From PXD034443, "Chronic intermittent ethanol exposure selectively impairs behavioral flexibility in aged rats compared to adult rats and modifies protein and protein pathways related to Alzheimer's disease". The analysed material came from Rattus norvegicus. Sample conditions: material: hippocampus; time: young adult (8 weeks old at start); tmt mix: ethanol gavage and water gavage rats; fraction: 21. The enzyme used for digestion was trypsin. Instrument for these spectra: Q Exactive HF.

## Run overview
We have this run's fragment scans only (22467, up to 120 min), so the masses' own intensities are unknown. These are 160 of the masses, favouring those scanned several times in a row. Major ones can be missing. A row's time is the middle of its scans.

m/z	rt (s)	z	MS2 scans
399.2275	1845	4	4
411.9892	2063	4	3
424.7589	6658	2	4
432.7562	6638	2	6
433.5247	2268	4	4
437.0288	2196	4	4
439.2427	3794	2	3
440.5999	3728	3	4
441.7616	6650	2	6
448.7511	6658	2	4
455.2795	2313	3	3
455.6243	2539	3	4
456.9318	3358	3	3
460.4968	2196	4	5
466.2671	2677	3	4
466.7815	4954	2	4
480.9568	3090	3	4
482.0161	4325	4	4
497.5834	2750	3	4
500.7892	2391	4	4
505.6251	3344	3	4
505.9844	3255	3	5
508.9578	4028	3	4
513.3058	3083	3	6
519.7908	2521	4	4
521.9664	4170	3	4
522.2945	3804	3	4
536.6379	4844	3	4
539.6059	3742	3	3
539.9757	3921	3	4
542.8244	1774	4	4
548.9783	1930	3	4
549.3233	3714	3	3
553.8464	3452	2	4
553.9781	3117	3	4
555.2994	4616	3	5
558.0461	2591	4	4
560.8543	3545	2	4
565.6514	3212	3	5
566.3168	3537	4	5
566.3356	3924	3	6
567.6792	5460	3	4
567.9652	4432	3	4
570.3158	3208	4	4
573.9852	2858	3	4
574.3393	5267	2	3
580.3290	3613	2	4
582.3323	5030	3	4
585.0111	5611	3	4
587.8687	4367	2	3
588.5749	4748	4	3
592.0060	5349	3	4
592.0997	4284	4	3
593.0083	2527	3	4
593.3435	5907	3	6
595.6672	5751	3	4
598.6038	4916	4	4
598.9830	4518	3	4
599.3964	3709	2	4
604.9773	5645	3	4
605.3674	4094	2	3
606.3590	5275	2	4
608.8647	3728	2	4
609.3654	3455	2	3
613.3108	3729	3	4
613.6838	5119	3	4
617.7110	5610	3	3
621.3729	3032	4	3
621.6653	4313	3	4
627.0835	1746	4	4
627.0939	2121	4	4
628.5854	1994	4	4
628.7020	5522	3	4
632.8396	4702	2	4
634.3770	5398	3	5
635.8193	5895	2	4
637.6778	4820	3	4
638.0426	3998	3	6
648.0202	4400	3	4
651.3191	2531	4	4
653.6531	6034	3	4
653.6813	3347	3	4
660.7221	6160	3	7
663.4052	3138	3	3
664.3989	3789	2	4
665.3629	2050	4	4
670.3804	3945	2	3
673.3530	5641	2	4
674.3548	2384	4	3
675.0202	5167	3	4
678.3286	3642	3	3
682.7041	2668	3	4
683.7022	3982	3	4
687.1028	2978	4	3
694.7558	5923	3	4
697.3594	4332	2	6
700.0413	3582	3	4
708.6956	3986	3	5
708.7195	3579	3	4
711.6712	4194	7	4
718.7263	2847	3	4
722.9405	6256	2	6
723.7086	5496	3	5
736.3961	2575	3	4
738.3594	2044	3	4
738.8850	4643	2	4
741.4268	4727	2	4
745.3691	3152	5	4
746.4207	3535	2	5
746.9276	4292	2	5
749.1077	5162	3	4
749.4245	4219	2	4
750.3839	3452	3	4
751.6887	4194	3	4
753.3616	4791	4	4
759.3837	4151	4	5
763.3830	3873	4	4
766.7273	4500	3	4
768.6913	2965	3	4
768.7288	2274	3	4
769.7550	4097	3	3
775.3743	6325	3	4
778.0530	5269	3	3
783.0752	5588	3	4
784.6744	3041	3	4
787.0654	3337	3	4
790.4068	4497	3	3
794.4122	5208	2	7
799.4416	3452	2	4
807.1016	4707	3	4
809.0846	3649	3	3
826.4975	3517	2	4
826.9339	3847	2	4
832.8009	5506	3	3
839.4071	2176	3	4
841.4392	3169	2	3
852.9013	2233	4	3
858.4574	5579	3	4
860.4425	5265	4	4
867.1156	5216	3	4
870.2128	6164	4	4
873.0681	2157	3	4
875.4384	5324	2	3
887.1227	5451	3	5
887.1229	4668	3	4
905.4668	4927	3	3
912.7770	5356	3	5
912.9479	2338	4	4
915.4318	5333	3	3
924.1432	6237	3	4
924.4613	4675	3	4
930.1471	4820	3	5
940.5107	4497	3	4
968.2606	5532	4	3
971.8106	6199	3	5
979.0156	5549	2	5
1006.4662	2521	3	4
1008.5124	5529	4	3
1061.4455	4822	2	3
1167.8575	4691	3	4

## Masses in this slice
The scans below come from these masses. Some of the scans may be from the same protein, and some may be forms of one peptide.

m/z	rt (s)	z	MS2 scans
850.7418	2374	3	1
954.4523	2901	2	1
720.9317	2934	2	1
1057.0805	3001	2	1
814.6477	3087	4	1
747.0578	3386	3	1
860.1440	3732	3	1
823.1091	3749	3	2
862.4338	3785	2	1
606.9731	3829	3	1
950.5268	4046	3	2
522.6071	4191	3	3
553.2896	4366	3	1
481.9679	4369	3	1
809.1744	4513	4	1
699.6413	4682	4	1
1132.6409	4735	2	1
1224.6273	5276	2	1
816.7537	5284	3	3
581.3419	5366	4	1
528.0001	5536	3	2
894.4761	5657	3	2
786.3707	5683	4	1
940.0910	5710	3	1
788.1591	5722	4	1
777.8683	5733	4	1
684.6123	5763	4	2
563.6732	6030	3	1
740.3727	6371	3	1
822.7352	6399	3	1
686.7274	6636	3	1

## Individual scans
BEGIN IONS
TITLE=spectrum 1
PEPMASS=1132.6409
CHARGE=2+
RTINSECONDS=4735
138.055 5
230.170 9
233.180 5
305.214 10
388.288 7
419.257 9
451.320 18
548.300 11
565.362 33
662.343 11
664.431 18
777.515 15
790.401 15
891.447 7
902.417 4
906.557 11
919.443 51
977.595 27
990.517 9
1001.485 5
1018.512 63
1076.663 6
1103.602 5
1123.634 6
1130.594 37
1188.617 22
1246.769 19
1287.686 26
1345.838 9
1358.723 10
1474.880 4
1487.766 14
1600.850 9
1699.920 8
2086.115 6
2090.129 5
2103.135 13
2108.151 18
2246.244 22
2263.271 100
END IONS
What it could be:
1. (tmtpro)-NENQEVIGVAELVNK(tmtpro)	99%
Protein: cGMP-dependent 3',5'-cyclic phosphodiesterase (Pde2a, Q01062)
Ions assigned: cleaved tag (305.21) | b(1) (419.26) | y(1) (451.32) | b(2) (548.30) | y(2) (565.36) | b(3) (662.34) | y(3) (664.43) | y(4) (777.52) | b(4) (790.40) | a(5) (891.45) | b(5)-NH3 (902.42) | y(5) (906.56) | b(5) (919.44) | y(6) (977.60) | a(6) (990.52) | b(6)-NH3 (1001.49) | b(6) (1018.51) | y(7) (1076.66) | precursor-H2O 2+ (1123.63) | b(8) (1188.62) | y(9) (1246.77) | b(9) (1287.69) | y(10) (1345.84) | b(10) (1358.72) | y(11) (1474.88) | b(11) (1487.77) | b(12) (1600.85) | b(13) (1699.92)

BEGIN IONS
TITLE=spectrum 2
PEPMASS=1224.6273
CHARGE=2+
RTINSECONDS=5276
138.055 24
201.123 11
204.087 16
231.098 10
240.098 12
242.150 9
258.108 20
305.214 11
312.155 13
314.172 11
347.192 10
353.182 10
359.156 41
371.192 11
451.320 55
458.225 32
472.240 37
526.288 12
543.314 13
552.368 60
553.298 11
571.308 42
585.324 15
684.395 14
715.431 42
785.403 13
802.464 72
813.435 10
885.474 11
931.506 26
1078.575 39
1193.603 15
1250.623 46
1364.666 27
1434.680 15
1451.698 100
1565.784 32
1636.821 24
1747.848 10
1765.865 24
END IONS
What it could be:
1. VTEQLIEAISNGDFESYTK(tmtpro)	99%
Protein: Calcium/calmodulin-dependent protein kinase type II subunit alpha (Camk2a, P11275)
Ions assigned: b(2) (201.12) | int TE (231.10) | int EQ-H2O (240.10) | int QL (242.15) | int EQ (258.11) | cleaved tag (305.21) | b(3)-H2O (312.16) | int IEA (314.17) | int EQL-H2O (353.18) | int TEQ (359.16) | int EQL (371.19) | y(1) (451.32) | b(4) (458.23) | int TEQL (472.24) | a(5) (543.31) | y(2) (552.37) | b(5)-H2O (553.30) | b(5) (571.31) | b(6) (684.40) | y(3) (715.43) | y(4) (802.46) | b(7) (813.44) | y(5) (931.51) | y(6) (1078.58) | y(7) (1193.60) | y(8) (1250.62) | y(9) (1364.67) | y(10)-NH3 (1434.68) | y(10) (1451.70) | y(13)-NH3 (1747.85)

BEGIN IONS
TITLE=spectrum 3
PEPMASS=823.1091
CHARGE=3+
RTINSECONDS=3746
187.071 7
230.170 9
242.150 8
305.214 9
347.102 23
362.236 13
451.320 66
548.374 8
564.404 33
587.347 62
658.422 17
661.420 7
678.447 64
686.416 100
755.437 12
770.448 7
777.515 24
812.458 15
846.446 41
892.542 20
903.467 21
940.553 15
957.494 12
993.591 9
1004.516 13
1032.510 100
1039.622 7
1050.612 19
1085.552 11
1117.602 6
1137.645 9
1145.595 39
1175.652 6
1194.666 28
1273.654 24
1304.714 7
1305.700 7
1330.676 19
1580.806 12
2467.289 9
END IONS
What it could be:
1. (tmtpro)-GPQVC(cam)GELQGSGTDVNLK(tmtpro)	99%
Protein: AHNAK nucleoprotein (Ahnak, A0ABK0LFP9)
Ions assigned: int GE (187.07) | int LQ (242.15) | cleaved tag (305.21) | int C(cam)GE (347.10) | b(1) (362.24) | y(1) (451.32) | y(2) (564.40) | b(3) (587.35) | a(4) (658.42) | y(3)-NH3 (661.42) | y(3) (678.45) | b(4) (686.42) | y(4) (777.52) | b(5) (846.45) | y(5) (892.54) | b(6) (903.47) | y(6) (993.59) | a(7) (1004.52) | b(7) (1032.51) | y(7) (1050.61) | a(8) (1117.60) | y(8) (1137.65) | b(8) (1145.60) | y(9) (1194.67) | b(9) (1273.65) | y(10)-H2O (1304.71) | y(10)-NH3 (1305.70) | b(10) (1330.68)

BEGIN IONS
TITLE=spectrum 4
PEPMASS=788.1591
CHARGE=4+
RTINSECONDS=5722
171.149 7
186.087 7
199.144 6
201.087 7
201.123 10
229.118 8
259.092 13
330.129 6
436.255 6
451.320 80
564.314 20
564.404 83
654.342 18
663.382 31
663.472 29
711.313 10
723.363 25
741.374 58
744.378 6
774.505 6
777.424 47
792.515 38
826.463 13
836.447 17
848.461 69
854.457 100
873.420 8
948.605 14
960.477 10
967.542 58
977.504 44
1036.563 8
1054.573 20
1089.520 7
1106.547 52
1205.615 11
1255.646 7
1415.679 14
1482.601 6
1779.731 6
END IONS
What it could be:
1. (tmtpro)-SFDSLISSNC(cam)TEELENAGVEVLK(tmtpro)	99%
Protein: Glutathione reductase (Gsr, A0A8I6A0A3)
Ions assigned: int NA (186.09) | int SL (201.12) | int VE (229.12) | int EE (259.09) | y(1) (451.32) | y(2) (564.40) | b(3) (654.34) | y(3) (663.47) | b(4)-H2O (723.36) | b(4) (741.37) | y(4)-H2O (774.51) | y(4) (792.52) | a(5) (826.46) | b(5)-H2O (836.45) | b(5) (854.46) | y(6) (948.61) | b(6) (967.54) | b(7)-H2O (1036.56) | b(7) (1054.57) | b(9) (1255.65) | b(10) (1415.68)

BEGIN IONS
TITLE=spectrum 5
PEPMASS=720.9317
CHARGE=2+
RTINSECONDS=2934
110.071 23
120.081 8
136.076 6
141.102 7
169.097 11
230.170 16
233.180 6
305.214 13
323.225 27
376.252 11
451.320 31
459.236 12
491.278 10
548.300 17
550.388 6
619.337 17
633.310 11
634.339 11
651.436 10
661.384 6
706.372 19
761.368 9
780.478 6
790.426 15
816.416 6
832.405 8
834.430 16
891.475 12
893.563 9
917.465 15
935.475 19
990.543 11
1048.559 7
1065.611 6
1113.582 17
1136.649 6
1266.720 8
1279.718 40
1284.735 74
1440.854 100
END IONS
What it could be:
1. (tmtpro)-AGDLETVK(tmtpro)	99%
Protein: Poly [ADP-ribose] polymerase (Tnks, A0ABK0LGN7)
Ions assigned: cleaved tag (305.21) | b(1) (376.25) | y(1) (451.32) | b(3) (548.30) | y(2) (550.39) | y(3) (651.44) | b(4) (661.38) | y(4) (780.48) | b(5) (790.43) | b(6) (891.48) | y(5) (893.56) | b(7) (990.54) | y(7) (1065.61) | precursor (1440.85)

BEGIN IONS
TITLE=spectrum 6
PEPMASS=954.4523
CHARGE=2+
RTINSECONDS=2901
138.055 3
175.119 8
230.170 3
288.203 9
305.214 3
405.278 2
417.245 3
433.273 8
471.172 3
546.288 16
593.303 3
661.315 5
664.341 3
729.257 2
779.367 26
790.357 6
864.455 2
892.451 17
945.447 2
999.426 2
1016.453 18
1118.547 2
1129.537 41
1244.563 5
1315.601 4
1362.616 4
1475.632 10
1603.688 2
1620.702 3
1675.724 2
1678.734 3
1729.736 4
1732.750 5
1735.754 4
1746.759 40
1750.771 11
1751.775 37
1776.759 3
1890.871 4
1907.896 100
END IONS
What it could be:
1. (tmtpro)-QC(cam)ADLPEEDEELR	99%
Protein: Vacuolar protein sorting-associated protein 18 homolog (Vps18, F7F0E9)
Ions assigned: y(1) (175.12) | y(2) (288.20) | cleaved tag (305.21) | a(1) (405.28) | y(3) (417.25) | b(1) (433.27) | int PEED (471.17) | y(4) (546.29) | b(2) (593.30) | y(5) (661.32) | b(3) (664.34) | int PEEDEE (729.26) | b(4) (779.37) | y(6) (790.36) | a(5) (864.46) | b(5) (892.45) | precursor-H2O 2+ (945.45) | y(8)-NH3 (999.43) | y(8) (1016.45) | b(7) (1118.55) | y(9) (1129.54) | y(10) (1244.56) | y(11) (1315.60) | b(9) (1362.62) | y(12) (1475.63) | b(11)-NH3 (1603.69) | b(11) (1620.70) | precursor (1907.90)

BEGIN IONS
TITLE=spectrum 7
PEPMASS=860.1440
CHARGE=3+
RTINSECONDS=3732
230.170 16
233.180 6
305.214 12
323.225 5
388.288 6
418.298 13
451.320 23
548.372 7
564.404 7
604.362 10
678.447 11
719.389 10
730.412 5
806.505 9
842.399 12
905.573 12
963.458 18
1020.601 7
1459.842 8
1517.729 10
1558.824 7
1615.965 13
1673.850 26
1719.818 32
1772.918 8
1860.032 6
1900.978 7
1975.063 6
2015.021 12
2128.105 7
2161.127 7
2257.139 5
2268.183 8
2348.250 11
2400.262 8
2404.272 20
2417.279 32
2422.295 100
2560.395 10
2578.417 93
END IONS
What it could be:
1. (tmtpro)-LADDEDYK(tmtpro)DVQNLK(tmtpro)	99%
Protein: Spectrin alpha chain, erythrocytic 1 (Spta1, D4A678)
Ions assigned: cleaved tag (305.21) | b(1) (418.30) | y(1) (451.32) | y(2) (564.40) | b(3) (604.36) | y(3) (678.45) | b(4) (719.39) | y(4) (806.51) | y(5) (905.57) | b(6) (963.46) | y(6) (1020.60) | b(8) (1558.82) | y(8) (1615.97) | b(9) (1673.85) | b(10) (1772.92) | y(10) (1860.03) | b(11) (1900.98) | y(11) (1975.06) | b(12) (2015.02) | b(13) (2128.11) | y(13) (2161.13) | precursor (2578.42)

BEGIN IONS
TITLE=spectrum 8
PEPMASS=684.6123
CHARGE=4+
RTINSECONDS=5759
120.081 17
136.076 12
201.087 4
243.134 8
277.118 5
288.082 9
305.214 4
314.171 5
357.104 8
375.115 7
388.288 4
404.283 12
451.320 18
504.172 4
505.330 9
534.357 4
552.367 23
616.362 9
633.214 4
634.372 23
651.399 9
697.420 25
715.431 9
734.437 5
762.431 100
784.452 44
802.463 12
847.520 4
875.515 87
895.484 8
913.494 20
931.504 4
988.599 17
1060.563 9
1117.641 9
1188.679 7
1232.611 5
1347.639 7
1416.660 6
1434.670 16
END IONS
Against scan 2, this peptide measures about 287.18 Da heavier. Shared peaks include that scan's y(1), y(2), y(3), y(4) and y(5).
What it could be:
1. (tmtpro)-VTEQLIEAISN(-nh3)GDFESYTK(tmtpro)	70%
Protein: Calcium/calmodulin-dependent protein kinase type II subunit alpha (Camk2a, P11275), if the peptide is right
Ions assigned: immonium F (120.08) | immonium Y (136.08) | int EA (201.09) | int IE (243.13) | int FE (277.12) | cleaved tag (305.21) | int IEA (314.17) | int SN(-nh3)GD (357.10) | b(1) (404.28) | y(1) (451.32) | b(2) (505.33) | y(2)-H2O (534.36) | y(2) (552.37) | b(3)-H2O (616.36) | b(3) (634.37) | y(3)-H2O (697.42) | y(3) (715.43) | a(4) (734.44) | b(4) (762.43) | y(4)-H2O (784.45) | y(4) (802.46) | a(5) (847.52) | b(5) (875.52) | y(5)-H2O (913.49) | y(5) (931.50) | b(6) (988.60) | y(6)-H2O (1060.56) | b(7) (1117.64) | b(8) (1188.68) | y(8)-H2O (1232.61) | y(9) (1347.64) | y(10)-H2O (1416.66) | y(10) (1434.67)

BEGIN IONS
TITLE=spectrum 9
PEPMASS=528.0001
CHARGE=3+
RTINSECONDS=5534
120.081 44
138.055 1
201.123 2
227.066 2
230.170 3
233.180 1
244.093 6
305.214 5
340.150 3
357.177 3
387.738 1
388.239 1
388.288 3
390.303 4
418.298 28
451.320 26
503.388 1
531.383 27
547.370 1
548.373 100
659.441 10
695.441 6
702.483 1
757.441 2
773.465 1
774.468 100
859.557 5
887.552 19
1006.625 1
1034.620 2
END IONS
What it could be:
1. (tmtpro)-LLQDLFPK(tmtpro)	99%
Protein: cGMP-dependent 3',5'-cyclic phosphodiesterase (Pde2a, Q01062)
Ions assigned: immonium F (120.08) | int QD (244.09) | cleaved tag (305.21) | int LQD (357.18) | a(1) (390.30) | b(1) (418.30) | y(1) (451.32) | a(2) (503.39) | b(2) (531.38) | y(2) (548.37) | b(3) (659.44) | y(3) (695.44) | b(4)-NH3 (757.44) | b(4) (774.47) | a(5) (859.56) | b(5) (887.55) | a(6) (1006.63) | b(6) (1034.62)

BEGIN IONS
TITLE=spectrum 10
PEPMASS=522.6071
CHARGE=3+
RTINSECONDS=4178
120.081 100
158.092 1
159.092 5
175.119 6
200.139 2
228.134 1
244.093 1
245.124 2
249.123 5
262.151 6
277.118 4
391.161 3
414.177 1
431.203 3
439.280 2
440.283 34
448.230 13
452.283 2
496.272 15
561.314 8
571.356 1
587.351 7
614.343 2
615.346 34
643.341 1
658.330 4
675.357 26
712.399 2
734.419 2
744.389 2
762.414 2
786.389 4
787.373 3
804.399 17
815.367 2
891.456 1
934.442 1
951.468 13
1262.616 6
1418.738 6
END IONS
What it could be:
1. (tmtpro)-FYFENLWSR	99%
Protein: Calcium/calmodulin-dependent protein kinase type II subunit alpha (Camk2a, P11275)
Ions assigned: immonium F (120.08) | y(1)-NH3 (158.09) | immonium W (159.09) | y(1) (175.12) | int NL-CO (200.14) | int NL (228.13) | int EN (244.09) | y(2)-NH3 (245.12) | int FE-CO (249.12) | y(2) (262.15) | int FE (277.12) | int FEN (391.16) | y(3)-NH3 (431.20) | y(3) (448.23) | b(1) (452.28) | y(4) (561.31) | a(2) (587.35) | b(2) (615.35) | y(5)-NH3 (658.33) | y(5) (675.36) | a(3) (734.42) | b(3) (762.41) | y(6)-H2O (786.39) | y(6)-NH3 (787.37) | y(6) (804.40) | b(4) (891.46) | y(7)-NH3 (934.44) | y(7) (951.47)

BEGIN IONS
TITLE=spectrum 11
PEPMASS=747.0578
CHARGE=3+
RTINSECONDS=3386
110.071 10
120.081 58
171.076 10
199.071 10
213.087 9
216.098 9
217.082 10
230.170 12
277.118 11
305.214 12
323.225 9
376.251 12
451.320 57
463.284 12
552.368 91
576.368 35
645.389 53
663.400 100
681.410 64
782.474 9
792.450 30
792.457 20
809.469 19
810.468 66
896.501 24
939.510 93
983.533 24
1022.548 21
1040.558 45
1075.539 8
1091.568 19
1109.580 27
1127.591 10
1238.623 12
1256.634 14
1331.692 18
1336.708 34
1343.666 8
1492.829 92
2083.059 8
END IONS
What it could be:
1. (tmtpro)-ASLSFETSESSQETK(tmtpro)	99%
Protein: Inositol hexakisphosphate kinase 1 (Ip6k1, Q9ESM0)
Ions assigned: immonium F (120.08) | int SE-H2O (199.07) | int SQ (216.10) | int SE (217.08) | int FE (277.12) | cleaved tag (305.21) | b(1) (376.25) | y(1) (451.32) | b(2) (463.28) | y(2) (552.37) | b(3) (576.37) | b(4)-H2O (645.39) | b(4) (663.40) | y(3) (681.41) | a(5) (782.47) | y(4)-NH3 (792.45) | b(5)-H2O (792.46) | y(4) (809.47) | b(5) (810.47) | y(5) (896.50) | b(6) (939.51) | y(6) (983.53) | b(7)-H2O (1022.55) | b(7) (1040.56) | b(8)-H2O (1109.58) | b(8) (1127.59) | b(9)-H2O (1238.62) | b(9) (1256.63) | b(10) (1343.67)

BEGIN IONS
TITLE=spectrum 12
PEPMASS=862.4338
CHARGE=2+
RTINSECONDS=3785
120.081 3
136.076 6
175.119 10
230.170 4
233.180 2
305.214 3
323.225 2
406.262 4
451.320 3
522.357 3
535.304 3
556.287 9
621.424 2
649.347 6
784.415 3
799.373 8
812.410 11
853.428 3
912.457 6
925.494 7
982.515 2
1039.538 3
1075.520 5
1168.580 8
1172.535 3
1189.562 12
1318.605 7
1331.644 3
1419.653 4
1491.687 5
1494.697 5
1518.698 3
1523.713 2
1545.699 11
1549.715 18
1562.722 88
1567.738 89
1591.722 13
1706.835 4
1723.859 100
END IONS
What it could be:
1. (tmtpro)-TENYLGGEYFAR	99%
Protein: AMP deaminase 3 (Ampd3, O09178)
Ions assigned: immonium F (120.08) | immonium Y (136.08) | y(1) (175.12) | cleaved tag (305.21) | b(1) (406.26) | b(2) (535.30) | y(4) (556.29) | b(3) (649.35) | a(4) (784.42) | y(7) (799.37) | b(4) (812.41) | precursor-H2O 2+ (853.43) | y(8) (912.46) | b(5) (925.49) | b(6) (982.52) | b(7) (1039.54) | y(9) (1075.52) | b(8) (1168.58) | y(10)-NH3 (1172.54) | y(10) (1189.56) | y(11) (1318.61) | b(9) (1331.64) | precursor (1723.86)

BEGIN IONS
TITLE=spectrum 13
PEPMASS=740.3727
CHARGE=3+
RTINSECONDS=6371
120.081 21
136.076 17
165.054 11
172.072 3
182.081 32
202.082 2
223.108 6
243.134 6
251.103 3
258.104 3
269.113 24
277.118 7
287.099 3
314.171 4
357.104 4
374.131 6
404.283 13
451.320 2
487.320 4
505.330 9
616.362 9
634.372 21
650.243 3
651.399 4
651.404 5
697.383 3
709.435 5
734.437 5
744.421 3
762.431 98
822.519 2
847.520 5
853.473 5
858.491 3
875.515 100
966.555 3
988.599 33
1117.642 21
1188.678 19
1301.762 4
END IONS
What it could be:
1. (tmtpro)-VTEQLIEAISNGDFESY	99%
Protein: Calcium/calmodulin-dependent protein kinase type II subunit alpha (Camk2a, P11275)
Ions assigned: immonium F (120.08) | immonium Y (136.08) | int NG (172.07) | y(1) (182.08) | int SN (202.08) | int IE (243.13) | y(2)-H2O (251.10) | y(2) (269.11) | int FE (277.12) | int NGD (287.10) | int IEA (314.17) | int SNGD (374.13) | b(1) (404.28) | b(2)-H2O (487.32) | b(2) (505.33) | b(3)-H2O (616.36) | b(3) (634.37) | a(4) (734.44) | b(4)-H2O (744.42) | b(4) (762.43) | a(5) (847.52) | b(5)-NH3 (858.49) | b(5) (875.52) | b(6) (988.60) | b(7) (1117.64) | b(8) (1188.68) | b(9) (1301.76)

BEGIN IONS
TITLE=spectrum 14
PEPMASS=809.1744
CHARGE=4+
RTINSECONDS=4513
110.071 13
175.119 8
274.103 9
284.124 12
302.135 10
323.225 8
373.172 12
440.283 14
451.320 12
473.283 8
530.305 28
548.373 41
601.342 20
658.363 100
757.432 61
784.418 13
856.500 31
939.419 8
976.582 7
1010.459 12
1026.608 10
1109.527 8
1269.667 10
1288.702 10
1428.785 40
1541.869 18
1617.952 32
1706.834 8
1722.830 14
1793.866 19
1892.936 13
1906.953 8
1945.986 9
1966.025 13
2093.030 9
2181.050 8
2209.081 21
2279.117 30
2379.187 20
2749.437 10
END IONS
What it could be:
1. (tmtpro)-VSDAISTQYPVVDHEFDAVVVGAGGAGLR	90%
Protein: Succinate dehydrogenase [ubiquinone] flavoprotein subunit, mitochondrial (Sdha, Q920L2)
Ions assigned: immonium H (110.07) | y(1) (175.12) | int SDA (274.10) | y(5) (473.28) | y(6) (530.31) | y(7) (601.34) | y(8) (658.36) | y(9) (757.43) | y(10) (856.50) | y(12) (1026.61) | b(9) (1269.67) | y(14) (1288.70) | b(15) (1945.99) | b(18) (2279.12)

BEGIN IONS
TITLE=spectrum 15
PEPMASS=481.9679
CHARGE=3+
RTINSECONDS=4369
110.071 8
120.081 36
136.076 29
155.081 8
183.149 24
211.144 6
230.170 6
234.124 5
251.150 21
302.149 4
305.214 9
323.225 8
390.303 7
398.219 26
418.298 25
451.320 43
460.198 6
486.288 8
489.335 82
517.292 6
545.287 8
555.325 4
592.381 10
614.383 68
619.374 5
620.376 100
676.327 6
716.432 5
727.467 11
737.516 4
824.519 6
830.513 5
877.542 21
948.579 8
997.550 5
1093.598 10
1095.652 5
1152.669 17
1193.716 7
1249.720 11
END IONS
What it could be:
1. (tmtpro)-IAMPIYK(tmtpro)	99%
Protein: cGMP-dependent 3',5'-cyclic phosphodiesterase (Pde2a, Q01062)
Ions assigned: immonium Y (136.08) | int PI-CO (183.15) | int PI (211.14) | cleaved tag (305.21) | a(1) (390.30) | b(1) (418.30) | y(1) (451.32) | b(2) (489.34) | a(3) (592.38) | y(2) (614.38) | b(3) (620.38) | y(3) (727.47) | y(4) (824.52) | b(5) (830.51)

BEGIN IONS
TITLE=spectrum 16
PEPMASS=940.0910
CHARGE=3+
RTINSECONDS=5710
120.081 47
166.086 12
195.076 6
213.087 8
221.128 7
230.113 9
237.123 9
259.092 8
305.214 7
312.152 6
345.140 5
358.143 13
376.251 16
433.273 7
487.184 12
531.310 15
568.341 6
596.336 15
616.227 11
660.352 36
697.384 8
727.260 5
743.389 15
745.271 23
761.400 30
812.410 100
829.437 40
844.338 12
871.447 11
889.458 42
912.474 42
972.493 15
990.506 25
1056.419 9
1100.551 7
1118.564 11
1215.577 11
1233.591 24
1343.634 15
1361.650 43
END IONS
What it could be:
1. (tmtpro)-PEETQTQDQPMEEEEVETFAF	98%
Protein: Heat shock protein HSP 90-alpha (Hsp90aa1, P82995)
Ions assigned: immonium F (120.08) | y(1) (166.09) | int TQ (230.11) | y(2) (237.12) | int EE (259.09) | cleaved tag (305.21) | int TQD (345.14) | int PME (358.14) | int PMEE (487.18) | b(2) (531.31) | int PMEEE (616.23) | b(3) (660.35) | b(4)-H2O (743.39) | int PMEEEE (745.27) | b(4) (761.40) | b(5)-H2O (871.45) | b(5) (889.46) | b(6)-H2O (972.49) | b(6) (990.51) | b(7)-H2O (1100.55) | b(7) (1118.56) | b(8)-H2O (1215.58) | b(8) (1233.59) | b(9)-H2O (1343.63) | b(9) (1361.65)

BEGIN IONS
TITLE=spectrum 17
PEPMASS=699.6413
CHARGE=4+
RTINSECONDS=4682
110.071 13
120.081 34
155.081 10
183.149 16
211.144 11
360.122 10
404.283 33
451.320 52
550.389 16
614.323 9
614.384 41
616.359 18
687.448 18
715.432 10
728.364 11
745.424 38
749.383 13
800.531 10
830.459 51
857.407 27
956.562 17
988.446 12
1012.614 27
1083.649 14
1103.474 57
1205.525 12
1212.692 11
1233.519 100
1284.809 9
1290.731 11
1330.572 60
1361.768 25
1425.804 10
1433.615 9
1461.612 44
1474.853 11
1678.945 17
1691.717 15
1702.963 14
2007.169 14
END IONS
What it could be:
1. (tmtpro)-VPDVDISSPGVNVEAPDIHVK(tmtpro)	99%
Protein: AHNAK nucleoprotein (Ahnak, A0ABK0LFP9)
Ions assigned: immonium H (110.07) | b(1) (404.28) | y(1) (451.32) | y(2) (550.39) | b(3) (616.36) | y(3) (687.45) | b(4) (715.43) | y(4) (800.53) | b(5) (830.46) | y(6) (1012.61) | y(7) (1083.65) | y(8) (1212.69) | y(10) (1425.80) | y(13) (1678.95)

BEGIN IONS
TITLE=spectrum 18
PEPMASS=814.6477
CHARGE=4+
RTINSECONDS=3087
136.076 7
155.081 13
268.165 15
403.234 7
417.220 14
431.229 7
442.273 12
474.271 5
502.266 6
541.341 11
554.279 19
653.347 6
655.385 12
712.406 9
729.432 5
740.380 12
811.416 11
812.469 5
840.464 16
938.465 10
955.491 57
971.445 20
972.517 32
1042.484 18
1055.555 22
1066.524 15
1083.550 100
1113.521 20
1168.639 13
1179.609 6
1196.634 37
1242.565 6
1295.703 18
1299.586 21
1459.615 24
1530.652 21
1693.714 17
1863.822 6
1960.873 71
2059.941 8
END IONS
What it could be:
1. (tmtpro)-HVNGQDQIVPGLYAC(cam)GEAAC(cam)ASVHGANR	99%
Protein: Succinate dehydrogenase [ubiquinone] flavoprotein subunit, mitochondrial (Sdha, Q920L2)
Ions assigned: immonium Y (136.08) | int PG (155.08) | int PGL (268.17) | y(4) (417.22) | int PGLY (431.23) | b(1) (442.27) | int PGLYA (502.27) | b(2) (541.34) | y(5) (554.28) | y(6) (653.35) | b(3) (655.39) | b(4) (712.41) | y(7) (740.38) | y(8) (811.42) | a(5) (812.47) | b(5) (840.46) | b(6)-NH3 (938.47) | b(6) (955.49) | y(9) (971.45) | y(10) (1042.48) | a(7) (1055.56) | b(7)-NH3 (1066.52) | b(7) (1083.55) | y(11) (1113.52) | a(8) (1168.64) | b(8)-NH3 (1179.61) | b(8) (1196.63) | y(12) (1242.57) | b(9) (1295.70) | y(13) (1299.59) | y(14) (1459.62) | y(15) (1530.65) | y(16) (1693.71) | y(18) (1863.82) | y(19) (1960.87) | y(20) (2059.94)

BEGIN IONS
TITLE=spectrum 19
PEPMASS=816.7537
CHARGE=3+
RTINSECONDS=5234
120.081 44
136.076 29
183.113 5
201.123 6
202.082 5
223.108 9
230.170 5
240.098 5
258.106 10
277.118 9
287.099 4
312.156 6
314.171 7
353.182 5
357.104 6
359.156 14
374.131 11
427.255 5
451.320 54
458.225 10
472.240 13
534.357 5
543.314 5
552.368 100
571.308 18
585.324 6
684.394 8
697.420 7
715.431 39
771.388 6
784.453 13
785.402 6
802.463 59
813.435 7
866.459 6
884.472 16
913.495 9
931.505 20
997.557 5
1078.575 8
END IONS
Same neutral mass as scan 2, in a different charge state. The peaks in common include scan 2's b(6), b(7), y(1), y(2), y(3), y(4), y(5) and y(6).
What it could be:
1. VTEQLIEAISNGDFESYTK(tmtpro)	99%
Protein: Calcium/calmodulin-dependent protein kinase type II subunit alpha (Camk2a, P11275)
Ions assigned: immonium F (120.08) | immonium Y (136.08) | b(2)-H2O (183.11) | b(2) (201.12) | int SN (202.08) | int EQ-H2O (240.10) | int EQ (258.11) | int FE (277.12) | int NGD (287.10) | b(3)-H2O (312.16) | int IEA (314.17) | int TEQ (359.16) | int SNGD (374.13) | int LIEA (427.26) | y(1) (451.32) | b(4) (458.23) | int TEQL (472.24) | y(2)-H2O (534.36) | a(5) (543.31) | y(2) (552.37) | b(5) (571.31) | b(6) (684.39) | y(3)-H2O (697.42) | y(3) (715.43) | y(4)-H2O (784.45) | y(4) (802.46) | b(7) (813.44) | b(8)-H2O (866.46) | b(8) (884.47) | y(5)-H2O (913.50) | y(5) (931.51) | b(9) (997.56) | y(6) (1078.58)

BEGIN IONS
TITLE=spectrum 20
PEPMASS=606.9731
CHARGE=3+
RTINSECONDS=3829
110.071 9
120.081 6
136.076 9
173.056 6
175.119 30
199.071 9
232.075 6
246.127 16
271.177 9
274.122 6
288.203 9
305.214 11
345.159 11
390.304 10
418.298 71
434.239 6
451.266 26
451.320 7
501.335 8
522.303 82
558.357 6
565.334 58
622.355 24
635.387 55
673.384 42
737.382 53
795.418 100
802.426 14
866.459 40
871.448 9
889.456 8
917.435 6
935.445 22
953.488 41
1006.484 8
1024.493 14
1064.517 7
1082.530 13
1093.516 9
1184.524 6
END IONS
What it could be:
1. (tmtpro)-LM(ox)GDESAC(cam)IAYIR	99%
Protein: Calcium/calmodulin-dependent protein kinase type II subunit alpha (Camk2a, P11275)
Ions assigned: immonium Y (136.08) | int GD (173.06) | y(1) (175.12) | int AC(cam) (232.08) | int C(cam)I-CO (246.13) | y(2)-NH3 (271.18) | int C(cam)I (274.12) | y(2) (288.20) | cleaved tag (305.21) | int AC(cam)I (345.16) | a(1) (390.30) | b(1) (418.30) | y(3)-NH3 (434.24) | y(3) (451.27) | b(2)-CH4SO (501.34) | y(4) (522.30) | b(3)-CH4SO (558.36) | b(2) (565.33) | b(3) (622.36) | y(5) (635.39) | b(4)-CH4SO (673.38) | b(4) (737.38) | y(6) (795.42) | b(5)-CH4SO (802.43) | y(7) (866.46) | b(6)-CH4SO (889.46) | b(6)-H2O (935.45) | y(8) (953.49) | b(7)-H2O (1006.48) | b(7) (1024.49) | y(9)-H2O (1064.52) | y(9) (1082.53) | b(8) (1184.52)

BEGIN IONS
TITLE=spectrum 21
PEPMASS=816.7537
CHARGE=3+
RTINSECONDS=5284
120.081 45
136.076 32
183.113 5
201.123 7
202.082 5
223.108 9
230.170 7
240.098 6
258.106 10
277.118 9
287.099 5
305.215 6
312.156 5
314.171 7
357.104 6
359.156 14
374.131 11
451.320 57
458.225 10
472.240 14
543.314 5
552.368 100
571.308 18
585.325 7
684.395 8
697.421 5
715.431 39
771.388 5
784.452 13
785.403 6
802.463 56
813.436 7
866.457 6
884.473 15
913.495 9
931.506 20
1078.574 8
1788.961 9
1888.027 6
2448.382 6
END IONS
Same precursor as scan 19. The peaks in common include scan 19's b(7), b(8), y(1), y(2), y(3), y(4), y(5) and y(6).
What it could be:
1. VTEQLIEAISNGDFESYTK(tmtpro)	99%
Protein: Calcium/calmodulin-dependent protein kinase type II subunit alpha (Camk2a, P11275)
Ions assigned: immonium F (120.08) | immonium Y (136.08) | b(2)-H2O (183.11) | b(2) (201.12) | int SN (202.08) | int EQ-H2O (240.10) | int EQ (258.11) | int FE (277.12) | int NGD (287.10) | cleaved tag (305.22) | b(3)-H2O (312.16) | int IEA (314.17) | int TEQ (359.16) | int SNGD (374.13) | y(1) (451.32) | b(4) (458.23) | int TEQL (472.24) | a(5) (543.31) | y(2) (552.37) | b(5) (571.31) | b(6) (684.40) | y(3)-H2O (697.42) | y(3) (715.43) | y(4)-H2O (784.45) | y(4) (802.46) | b(7) (813.44) | b(8)-H2O (866.46) | b(8) (884.47) | y(5)-H2O (913.50) | y(5) (931.51) | y(6) (1078.57)

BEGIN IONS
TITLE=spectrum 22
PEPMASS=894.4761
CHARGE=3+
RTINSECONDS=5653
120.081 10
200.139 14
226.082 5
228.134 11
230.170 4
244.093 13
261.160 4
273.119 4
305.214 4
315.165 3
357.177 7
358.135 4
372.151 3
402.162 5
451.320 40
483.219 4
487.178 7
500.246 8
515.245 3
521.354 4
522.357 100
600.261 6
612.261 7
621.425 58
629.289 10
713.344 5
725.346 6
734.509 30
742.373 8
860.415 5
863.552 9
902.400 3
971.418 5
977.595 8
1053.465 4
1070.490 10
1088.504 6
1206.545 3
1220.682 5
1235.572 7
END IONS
What it could be:
1. NLSNAEIC(cam)SVFLLDQNELVAK(tmtpro)	99%
Protein: cGMP-dependent 3',5'-cyclic phosphodiesterase (Pde2a, Q01062)
Ions assigned: immonium F (120.08) | a(2) (200.14) | b(2) (228.13) | int DQ (244.09) | int FL (261.16) | int SNA (273.12) | cleaved tag (305.21) | b(3) (315.17) | int LDQ (357.18) | int DQN (358.14) | int QNE (372.15) | int SNAE (402.16) | y(1) (451.32) | b(5)-NH3 (483.22) | int DQNE (487.18) | b(5) (500.25) | y(2) (522.36) | b(6)-NH3 (612.26) | y(3) (621.43) | b(6) (629.29) | b(7)-NH3 (725.35) | y(4) (734.51) | b(7) (742.37) | y(5) (863.55) | b(8) (902.40) | b(9)-H2O (971.42) | y(6) (977.60) | b(10)-H2O (1070.49) | b(10) (1088.50) | y(8) (1220.68) | b(11) (1235.57)

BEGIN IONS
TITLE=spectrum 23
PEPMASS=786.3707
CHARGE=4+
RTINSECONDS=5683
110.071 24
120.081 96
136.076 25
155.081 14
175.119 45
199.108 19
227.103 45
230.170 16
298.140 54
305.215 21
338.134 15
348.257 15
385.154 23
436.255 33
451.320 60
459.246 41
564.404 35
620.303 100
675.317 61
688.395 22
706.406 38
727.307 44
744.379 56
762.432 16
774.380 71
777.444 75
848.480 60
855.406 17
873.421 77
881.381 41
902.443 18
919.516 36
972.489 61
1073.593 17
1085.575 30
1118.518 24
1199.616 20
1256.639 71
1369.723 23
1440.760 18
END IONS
What it could be:
1. (tmtpro)-M(ox)C(cam)DPGM(ox)TAFEPEALGNLVEGLDFHR	99%
Protein: Calcium/calmodulin-dependent protein kinase type II subunit alpha (Camk2a, P11275)
Ions assigned: immonium H (110.07) | immonium F (120.08) | int PG (155.08) | y(1) (175.12) | int EP-CO (199.11) | int EP (227.10) | int PEA (298.14) | cleaved tag (305.22) | y(3) (459.25) | y(11)-NH3 2+ (620.30) | b(3) (727.31) | y(6) (744.38) | y(7)-H2O (855.41) | y(7) (873.42) | b(5) (881.38) | y(8) (972.49) | y(9) (1085.58) | y(10) (1199.62) | y(11) (1256.64) | y(12) (1369.72) | y(13) (1440.76)

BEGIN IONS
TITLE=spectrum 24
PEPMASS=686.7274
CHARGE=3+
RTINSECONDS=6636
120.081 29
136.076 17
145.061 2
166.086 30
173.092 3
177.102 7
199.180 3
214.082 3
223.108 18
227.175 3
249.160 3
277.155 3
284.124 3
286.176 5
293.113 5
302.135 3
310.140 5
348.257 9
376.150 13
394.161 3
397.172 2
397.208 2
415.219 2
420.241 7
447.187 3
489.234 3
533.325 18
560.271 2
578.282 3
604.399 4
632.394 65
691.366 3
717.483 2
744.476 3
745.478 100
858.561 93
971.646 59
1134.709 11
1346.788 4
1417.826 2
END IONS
What it could be:
1. (tmtpro)-DLVILLYETALLSSGF	99%
Protein: Heat shock protein HSP 90-alpha (Hsp90aa1, P82995)
Ions assigned: immonium F (120.08) | immonium Y (136.08) | int SG (145.06) | y(1) (166.09) | int TA (173.09) | int IL-CO (199.18) | y(2) (223.11) | int IL (227.18) | int LY-CO (249.16) | int LY (277.16) | int ETA-H2O (284.12) | int TAL (286.18) | int YE (293.11) | int ETA (302.14) | y(3) (310.14) | int YET-H2O (376.15) | int YET (394.16) | y(4) (397.17) | int ETAL (415.22) | b(1) (420.24) | b(2) (533.33) | a(3) (604.40) | b(3) (632.39) | a(4) (717.48) | b(4) (745.48) | b(5) (858.56) | b(6) (971.65) | b(7) (1134.71) | b(9)-H2O (1346.79) | b(10)-H2O (1417.83)

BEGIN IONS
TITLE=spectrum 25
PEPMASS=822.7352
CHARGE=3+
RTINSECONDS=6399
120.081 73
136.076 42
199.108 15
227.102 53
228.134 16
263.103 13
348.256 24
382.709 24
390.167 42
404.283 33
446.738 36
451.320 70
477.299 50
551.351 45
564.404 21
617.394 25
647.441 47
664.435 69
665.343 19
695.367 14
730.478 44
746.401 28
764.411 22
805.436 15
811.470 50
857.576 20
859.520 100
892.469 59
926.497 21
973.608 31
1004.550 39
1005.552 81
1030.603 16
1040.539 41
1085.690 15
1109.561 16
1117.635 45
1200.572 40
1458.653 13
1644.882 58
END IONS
What it could be:
1. (tmtpro)-VFIM(ox)DNC(cam)EELIPEYLNF	99%
Protein: Heat shock protein HSP 90-alpha (Hsp90aa1, P82995)
Ions assigned: immonium F (120.08) | immonium Y (136.08) | y(2)-NH3 (263.10) | int PEY (390.17) | b(1) (404.28) | b(2) (551.35) | b(3) (664.44) | b(4) (811.47) | b(5) (926.50) | b(6) (1040.54) | b(7) (1200.57) | b(9) (1458.65)

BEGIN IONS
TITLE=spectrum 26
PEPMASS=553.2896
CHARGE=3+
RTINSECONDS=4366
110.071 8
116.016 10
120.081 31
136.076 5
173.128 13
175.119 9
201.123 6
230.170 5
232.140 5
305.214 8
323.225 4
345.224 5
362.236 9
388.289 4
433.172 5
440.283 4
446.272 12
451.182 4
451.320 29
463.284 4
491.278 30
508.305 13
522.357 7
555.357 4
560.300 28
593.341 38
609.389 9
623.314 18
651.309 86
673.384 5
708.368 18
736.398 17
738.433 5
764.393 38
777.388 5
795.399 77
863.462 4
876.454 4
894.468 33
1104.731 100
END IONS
What it could be:
1. (tmtpro)-GEC(cam)IVSDFTIGR	99%
Protein: Nuclear pore complex protein Nup98-Nup96 (Nup98, P49793)
Ions assigned: immonium F (120.08) | y(1) (175.12) | y(2) (232.14) | cleaved tag (305.21) | y(3) (345.22) | b(1) (362.24) | y(4) (446.27) | int SDFT (451.18) | a(2) (463.28) | b(2) (491.28) | y(5) (593.34) | a(3) (623.31) | b(3) (651.31) | y(6) (708.37) | a(4) (736.40) | b(4) (764.39) | y(7)-H2O (777.39) | y(7) (795.40) | b(5) (863.46) | y(8)-H2O (876.45) | y(8) (894.47)

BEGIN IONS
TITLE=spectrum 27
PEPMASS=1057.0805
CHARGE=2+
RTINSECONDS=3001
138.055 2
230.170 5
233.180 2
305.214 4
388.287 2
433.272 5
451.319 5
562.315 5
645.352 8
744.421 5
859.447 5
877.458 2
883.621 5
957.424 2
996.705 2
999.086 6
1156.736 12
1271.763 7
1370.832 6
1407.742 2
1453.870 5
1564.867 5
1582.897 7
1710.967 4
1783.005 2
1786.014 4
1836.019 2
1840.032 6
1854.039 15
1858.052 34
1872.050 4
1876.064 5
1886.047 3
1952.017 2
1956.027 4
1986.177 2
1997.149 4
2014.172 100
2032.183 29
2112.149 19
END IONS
What it could be:
1. (tmtpro)-QET(ph)VDC(cam)LK(tmtpro)K(tmtpro)	99%
Protein: Calcium/calmodulin-dependent protein kinase type II subunit alpha (Camk2a, P11275) (or a close relative)
Ions assigned: cleaved tag (305.21) | b(1) (433.27) | y(1) (451.32) | b(2) (562.32) | b(3)-H3PO4 (645.35) | b(4)-H3PO4 (744.42) | b(5)-H3PO4 (859.45) | y(2) (883.62) | b(5) (957.42) | y(3) (996.71) | y(4) (1156.74) | y(5) (1271.76) | y(6) (1370.83) | y(7)-H3PO4 (1453.87) | b(8)-H3PO4 (1564.87) | y(8)-H3PO4 (1582.90)

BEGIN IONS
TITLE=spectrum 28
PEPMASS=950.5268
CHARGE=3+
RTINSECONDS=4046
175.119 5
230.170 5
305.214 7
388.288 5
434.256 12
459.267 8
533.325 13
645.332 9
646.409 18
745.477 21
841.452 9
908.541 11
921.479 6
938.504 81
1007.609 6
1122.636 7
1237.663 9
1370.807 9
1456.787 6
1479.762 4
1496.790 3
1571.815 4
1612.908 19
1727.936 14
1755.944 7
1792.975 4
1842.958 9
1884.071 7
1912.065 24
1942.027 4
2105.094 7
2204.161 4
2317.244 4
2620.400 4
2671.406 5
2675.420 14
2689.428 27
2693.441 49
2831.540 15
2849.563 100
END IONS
What it could be:
1. (tmtpro)-EVIVYVDDNQK(tmtpro)PPVGEGLNR	99%
Protein: Nuclear pore complex protein Nup98-Nup96 (Nup98, P49793)
Ions assigned: y(1) (175.12) | cleaved tag (305.21) | b(1) (434.26) | y(4) (459.27) | b(2) (533.33) | y(6) (645.33) | b(3) (646.41) | b(4) (745.48) | y(8) (841.45) | b(5) (908.54) | y(9)-NH3 (921.48) | y(9) (938.50) | b(6) (1007.61) | b(7) (1122.64) | b(8) (1237.66) | y(10) (1370.81) | b(10) (1479.76) | y(12) (1612.91) | y(13) (1727.94) | y(14) (1842.96) | a(11) (1884.07) | b(11) (1912.07) | y(15) (1942.03) | y(16) (2105.09) | y(17) (2204.16) | y(18) (2317.24) | precursor (2849.56)

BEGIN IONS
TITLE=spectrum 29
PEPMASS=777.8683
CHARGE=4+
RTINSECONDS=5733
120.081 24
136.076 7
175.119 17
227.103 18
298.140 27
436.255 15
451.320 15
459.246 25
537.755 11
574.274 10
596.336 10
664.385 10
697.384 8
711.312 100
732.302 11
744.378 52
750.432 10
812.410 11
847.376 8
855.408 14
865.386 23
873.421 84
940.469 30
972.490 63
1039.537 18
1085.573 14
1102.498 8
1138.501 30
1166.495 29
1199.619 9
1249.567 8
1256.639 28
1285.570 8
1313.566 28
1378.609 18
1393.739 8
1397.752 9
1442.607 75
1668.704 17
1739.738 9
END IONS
Compared with scan 23, the neutral mass is about 34.01 Da lighter. The peaks in common include that scan's y(1), y(3), y(6), y(7), y(8), y(9), y(10) and y(11).
What it could be:
1. (tmtpro)-MC(cam)DPGM(ox)T(-h2o)AFEPEALGNLVEGLDFHR	80%
Protein: Calcium/calmodulin-dependent protein kinase type II subunit alpha (Camk2a, P11275), if the peptide is right
Ions assigned: immonium F (120.08) | y(1) (175.12) | int EP (227.10) | int PEA (298.14) | b(1) (436.26) | y(3) (459.25) | y(4) (574.27) | b(3) (711.31) | y(6) (744.38) | b(5)-H2O (847.38) | y(7)-H2O (855.41) | b(5) (865.39) | y(7) (873.42) | y(8) (972.49) | y(9) (1085.57) | b(8)-CH4SO (1102.50) | a(8) (1138.50) | b(8) (1166.50) | y(10) (1199.62) | b(9)-CH4SO (1249.57) | y(11) (1256.64) | a(9) (1285.57) | b(9) (1313.57) | b(10)-CH4SO (1378.61) | b(10) (1442.61) | b(12) (1668.70) | b(13) (1739.74)

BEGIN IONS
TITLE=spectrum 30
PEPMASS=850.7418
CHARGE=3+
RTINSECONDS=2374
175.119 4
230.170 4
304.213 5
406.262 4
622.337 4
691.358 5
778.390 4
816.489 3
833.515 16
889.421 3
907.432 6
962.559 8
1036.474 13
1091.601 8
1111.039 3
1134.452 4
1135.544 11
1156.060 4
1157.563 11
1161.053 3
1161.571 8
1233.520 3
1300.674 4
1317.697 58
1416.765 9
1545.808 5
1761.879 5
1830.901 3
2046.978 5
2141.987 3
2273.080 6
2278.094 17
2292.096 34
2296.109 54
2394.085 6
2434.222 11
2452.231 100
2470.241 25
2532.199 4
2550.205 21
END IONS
What it could be:
1. (tmtpro)-TSES(ph)SEEVPEEEPEK(tmtpro)R	90%
2. (tmtpro)-TSESS(ph)EEVPEEEPEK(tmtpro)R	5%
These differ only in where the modification sits.
Protein: Family with sequence similarity 169, member A (Fam169a, A0A8I6G2A6)
Ions assigned, taking the likeliest candidate: y(1) (175.12) | y(2) 2+ (304.21) | b(1) (406.26) | b(3) (622.34) | b(4)-H3PO4 (691.36) | b(5)-H3PO4 (778.39) | y(4)-NH3 (816.49) | y(4) (833.52) | b(6)-H3PO4 (907.43) | y(5) (962.56) | b(7)-H3PO4 (1036.47) | y(6) (1091.60) | b(7) (1134.45) | b(8)-H3PO4 (1135.54) | b(8) (1233.52) | y(8)-NH3 (1300.67) | y(8) (1317.70) | y(9) (1416.77) | y(10) (1545.81) | y(12) (1761.88) | y(13)-H3PO4 (1830.90) | y(15)-H3PO4 (2046.98) | precursor (2550.21)

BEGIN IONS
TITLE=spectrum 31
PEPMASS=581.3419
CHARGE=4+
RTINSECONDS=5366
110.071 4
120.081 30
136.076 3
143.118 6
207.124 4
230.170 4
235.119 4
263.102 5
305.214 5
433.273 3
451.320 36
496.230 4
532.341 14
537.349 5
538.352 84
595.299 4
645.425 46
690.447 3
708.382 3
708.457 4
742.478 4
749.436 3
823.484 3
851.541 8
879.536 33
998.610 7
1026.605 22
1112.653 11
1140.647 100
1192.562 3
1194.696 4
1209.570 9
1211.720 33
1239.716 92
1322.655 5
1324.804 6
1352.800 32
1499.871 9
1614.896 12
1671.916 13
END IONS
What it could be:
1. (tmtpro)-GAVLPHFNVLFDGLSK(tmtpro)	99%
Protein: Protein VAC14 homolog (Vac14, Q80W92)
Ions assigned: immonium H (110.07) | immonium F (120.08) | int PH-CO (207.12) | int PH (235.12) | int FD (263.10) | cleaved tag (305.21) | b(2) (433.27) | y(1) (451.32) | int PHFN (496.23) | b(3) (532.34) | y(2) (538.35) | int PHFNV (595.30) | b(4) (645.43) | y(4)-H2O (690.45) | int PHFNVL (708.38) | y(4) (708.46) | b(5) (742.48) | y(5) (823.48) | a(6) (851.54) | b(6) (879.54) | a(7) (998.61) | b(7) (1026.61) | a(8) (1112.65) | b(8) (1140.65) | a(9) (1211.72) | b(9) (1239.72) | a(10) (1324.80) | b(10) (1352.80) | b(11) (1499.87) | b(12) (1614.90) | b(13) (1671.92)

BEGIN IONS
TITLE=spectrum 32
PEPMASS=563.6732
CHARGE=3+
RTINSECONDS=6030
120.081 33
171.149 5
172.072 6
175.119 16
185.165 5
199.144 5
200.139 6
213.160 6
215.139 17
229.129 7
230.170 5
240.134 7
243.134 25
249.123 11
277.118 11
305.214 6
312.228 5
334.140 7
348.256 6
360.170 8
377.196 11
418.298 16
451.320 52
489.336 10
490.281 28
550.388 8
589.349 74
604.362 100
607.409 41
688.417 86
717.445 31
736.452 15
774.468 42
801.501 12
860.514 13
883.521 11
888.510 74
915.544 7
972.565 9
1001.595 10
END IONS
What it could be:
1. (tmtpro)-IADIGNIVVLMAR	99%
Protein: Amyloid-beta A4 precursor protein-binding family A member 2 (Apba2, O35431) (or a close relative)
Ions assigned: int VV-CO (171.15) | int GN (172.07) | y(1) (175.12) | int IV-CO (185.17) | int VV (199.14) | int IV (213.16) | y(2)-NH3 (229.13) | cleaved tag (305.21) | int IVV (312.23) | y(3)-NH3 (360.17) | y(3) (377.20) | b(1) (418.30) | b(2) (489.34) | y(4) (490.28) | y(5) (589.35) | b(3) (604.36) | y(6) (688.42) | b(4) (717.45) | b(5) (774.47) | y(7) (801.50) | a(6) (860.51) | b(6) (888.51) | y(8) (915.54) | y(9) (972.57) | b(7) (1001.60)

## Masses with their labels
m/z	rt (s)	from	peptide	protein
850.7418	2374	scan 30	(tmtpro)-TSES(ph)SEEVPEEEPEK(tmtpro)R (site uncertain)	Fam169a
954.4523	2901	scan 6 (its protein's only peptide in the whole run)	(tmtpro)-QC(cam)ADLPEEDEELR	Vps18 (rests on one peptide)
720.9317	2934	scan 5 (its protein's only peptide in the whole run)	(tmtpro)-AGDLETVK(tmtpro)	Tnks (rests on one peptide)
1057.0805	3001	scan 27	(tmtpro)-QET(ph)VDC(cam)LK(tmtpro)K(tmtpro)	Camk2a (or a close relative)
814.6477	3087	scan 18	(tmtpro)-HVNGQDQIVPGLYAC(cam)GEAAC(cam)ASVHGANR	Sdha
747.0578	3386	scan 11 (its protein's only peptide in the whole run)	(tmtpro)-ASLSFETSESSQETK(tmtpro)	Ip6k1 (rests on one peptide)
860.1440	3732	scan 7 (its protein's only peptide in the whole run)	(tmtpro)-LADDEDYK(tmtpro)DVQNLK(tmtpro)	Spta1 (rests on one peptide)
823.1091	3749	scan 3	(tmtpro)-GPQVC(cam)GELQGSGTDVNLK(tmtpro)	Ahnak
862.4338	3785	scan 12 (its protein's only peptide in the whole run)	(tmtpro)-TENYLGGEYFAR	Ampd3 (rests on one peptide)
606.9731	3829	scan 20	(tmtpro)-LM(ox)GDESAC(cam)IAYIR	Camk2a
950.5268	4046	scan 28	(tmtpro)-EVIVYVDDNQK(tmtpro)PPVGEGLNR	Nup98
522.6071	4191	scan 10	(tmtpro)-FYFENLWSR	Camk2a
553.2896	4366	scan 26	(tmtpro)-GEC(cam)IVSDFTIGR	Nup98
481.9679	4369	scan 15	(tmtpro)-IAMPIYK(tmtpro)	Pde2a
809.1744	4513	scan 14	(tmtpro)-VSDAISTQYPVVDHEFDAVVVGAGGAGLR	Sdha
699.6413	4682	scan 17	(tmtpro)-VPDVDISSPGVNVEAPDIHVK(tmtpro)	Ahnak
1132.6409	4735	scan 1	(tmtpro)-NENQEVIGVAELVNK(tmtpro)	Pde2a
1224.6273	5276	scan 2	VTEQLIEAISNGDFESYTK(tmtpro)	Camk2a
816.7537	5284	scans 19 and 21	VTEQLIEAISNGDFESYTK(tmtpro)	Camk2a
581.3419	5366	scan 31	(tmtpro)-GAVLPHFNVLFDGLSK(tmtpro)	Vac14
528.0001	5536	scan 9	(tmtpro)-LLQDLFPK(tmtpro)	Pde2a
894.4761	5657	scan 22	NLSNAEIC(cam)SVFLLDQNELVAK(tmtpro)	Pde2a
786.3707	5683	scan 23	(tmtpro)-M(ox)C(cam)DPGM(ox)TAFEPEALGNLVEGLDFHR	Camk2a
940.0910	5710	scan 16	(tmtpro)-PEETQTQDQPMEEEEVETFAF	Hsp90aa1
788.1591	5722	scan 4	(tmtpro)-SFDSLISSNC(cam)TEELENAGVEVLK(tmtpro)	Gsr
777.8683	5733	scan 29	(tmtpro)-MC(cam)DPGM(ox)T(-h2o)AFEPEALGNLVEGLDFHR (uncertain)	Camk2a, if the peptide is right
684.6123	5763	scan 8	(tmtpro)-VTEQLIEAISN(-nh3)GDFESYTK(tmtpro) (uncertain)	Camk2a, if the peptide is right
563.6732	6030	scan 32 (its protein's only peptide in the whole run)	(tmtpro)-IADIGNIVVLMAR	Apba2 (or a close relative) (rests on one peptide)
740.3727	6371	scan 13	(tmtpro)-VTEQLIEAISNGDFESY	Camk2a
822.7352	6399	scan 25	(tmtpro)-VFIM(ox)DNC(cam)EELIPEYLNF	Hsp90aa1
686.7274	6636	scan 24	(tmtpro)-DLVILLYETALLSSGF	Hsp90aa1

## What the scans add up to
- Scans 1, 9, 15 and 22: 4 peptides of cGMP-dependent 3',5'-cyclic phosphodiesterase (Pde2a, Q01062). These scans cover residues 411-431, 497-511 and 854-868 of its 928 residues.
- Scans 2, 10, 13, 19, 20, 21, 23 and 27: 6 peptides of Calcium/calmodulin-dependent protein kinase type II subunit alpha (Camk2a, P11275). These scans cover residues 284-292, 353-405 and 421-433 of its 478 residues. 1 of the peptides could also come from a close relative. Scans 8 and 29 may belong here too.
- Scans 3 and 17: 2 peptides of AHNAK nucleoprotein (Ahnak, A0ABK0LFP9). These scans cover residues 4921-4941 and 5228-5245 of its 5678 residues.
- Scans 14 and 18: 2 peptides of Succinate dehydrogenase [ubiquinone] flavoprotein subunit, mitochondrial (Sdha, Q920L2). These scans cover residues 39-67 and 416-443 of its 656 residues.
- Scans 16, 24 and 25: 3 peptides of Heat shock protein HSP 90-alpha (Hsp90aa1, P82995). These scans cover residues 2-22, 369-385 and 662-677 of its 733 residues.
- Scans 26 and 28: 2 peptides of Nuclear pore complex protein Nup98-Nup96 (Nup98, P49793). These scans cover residues 758-769 and 798-817 of its 1816 residues.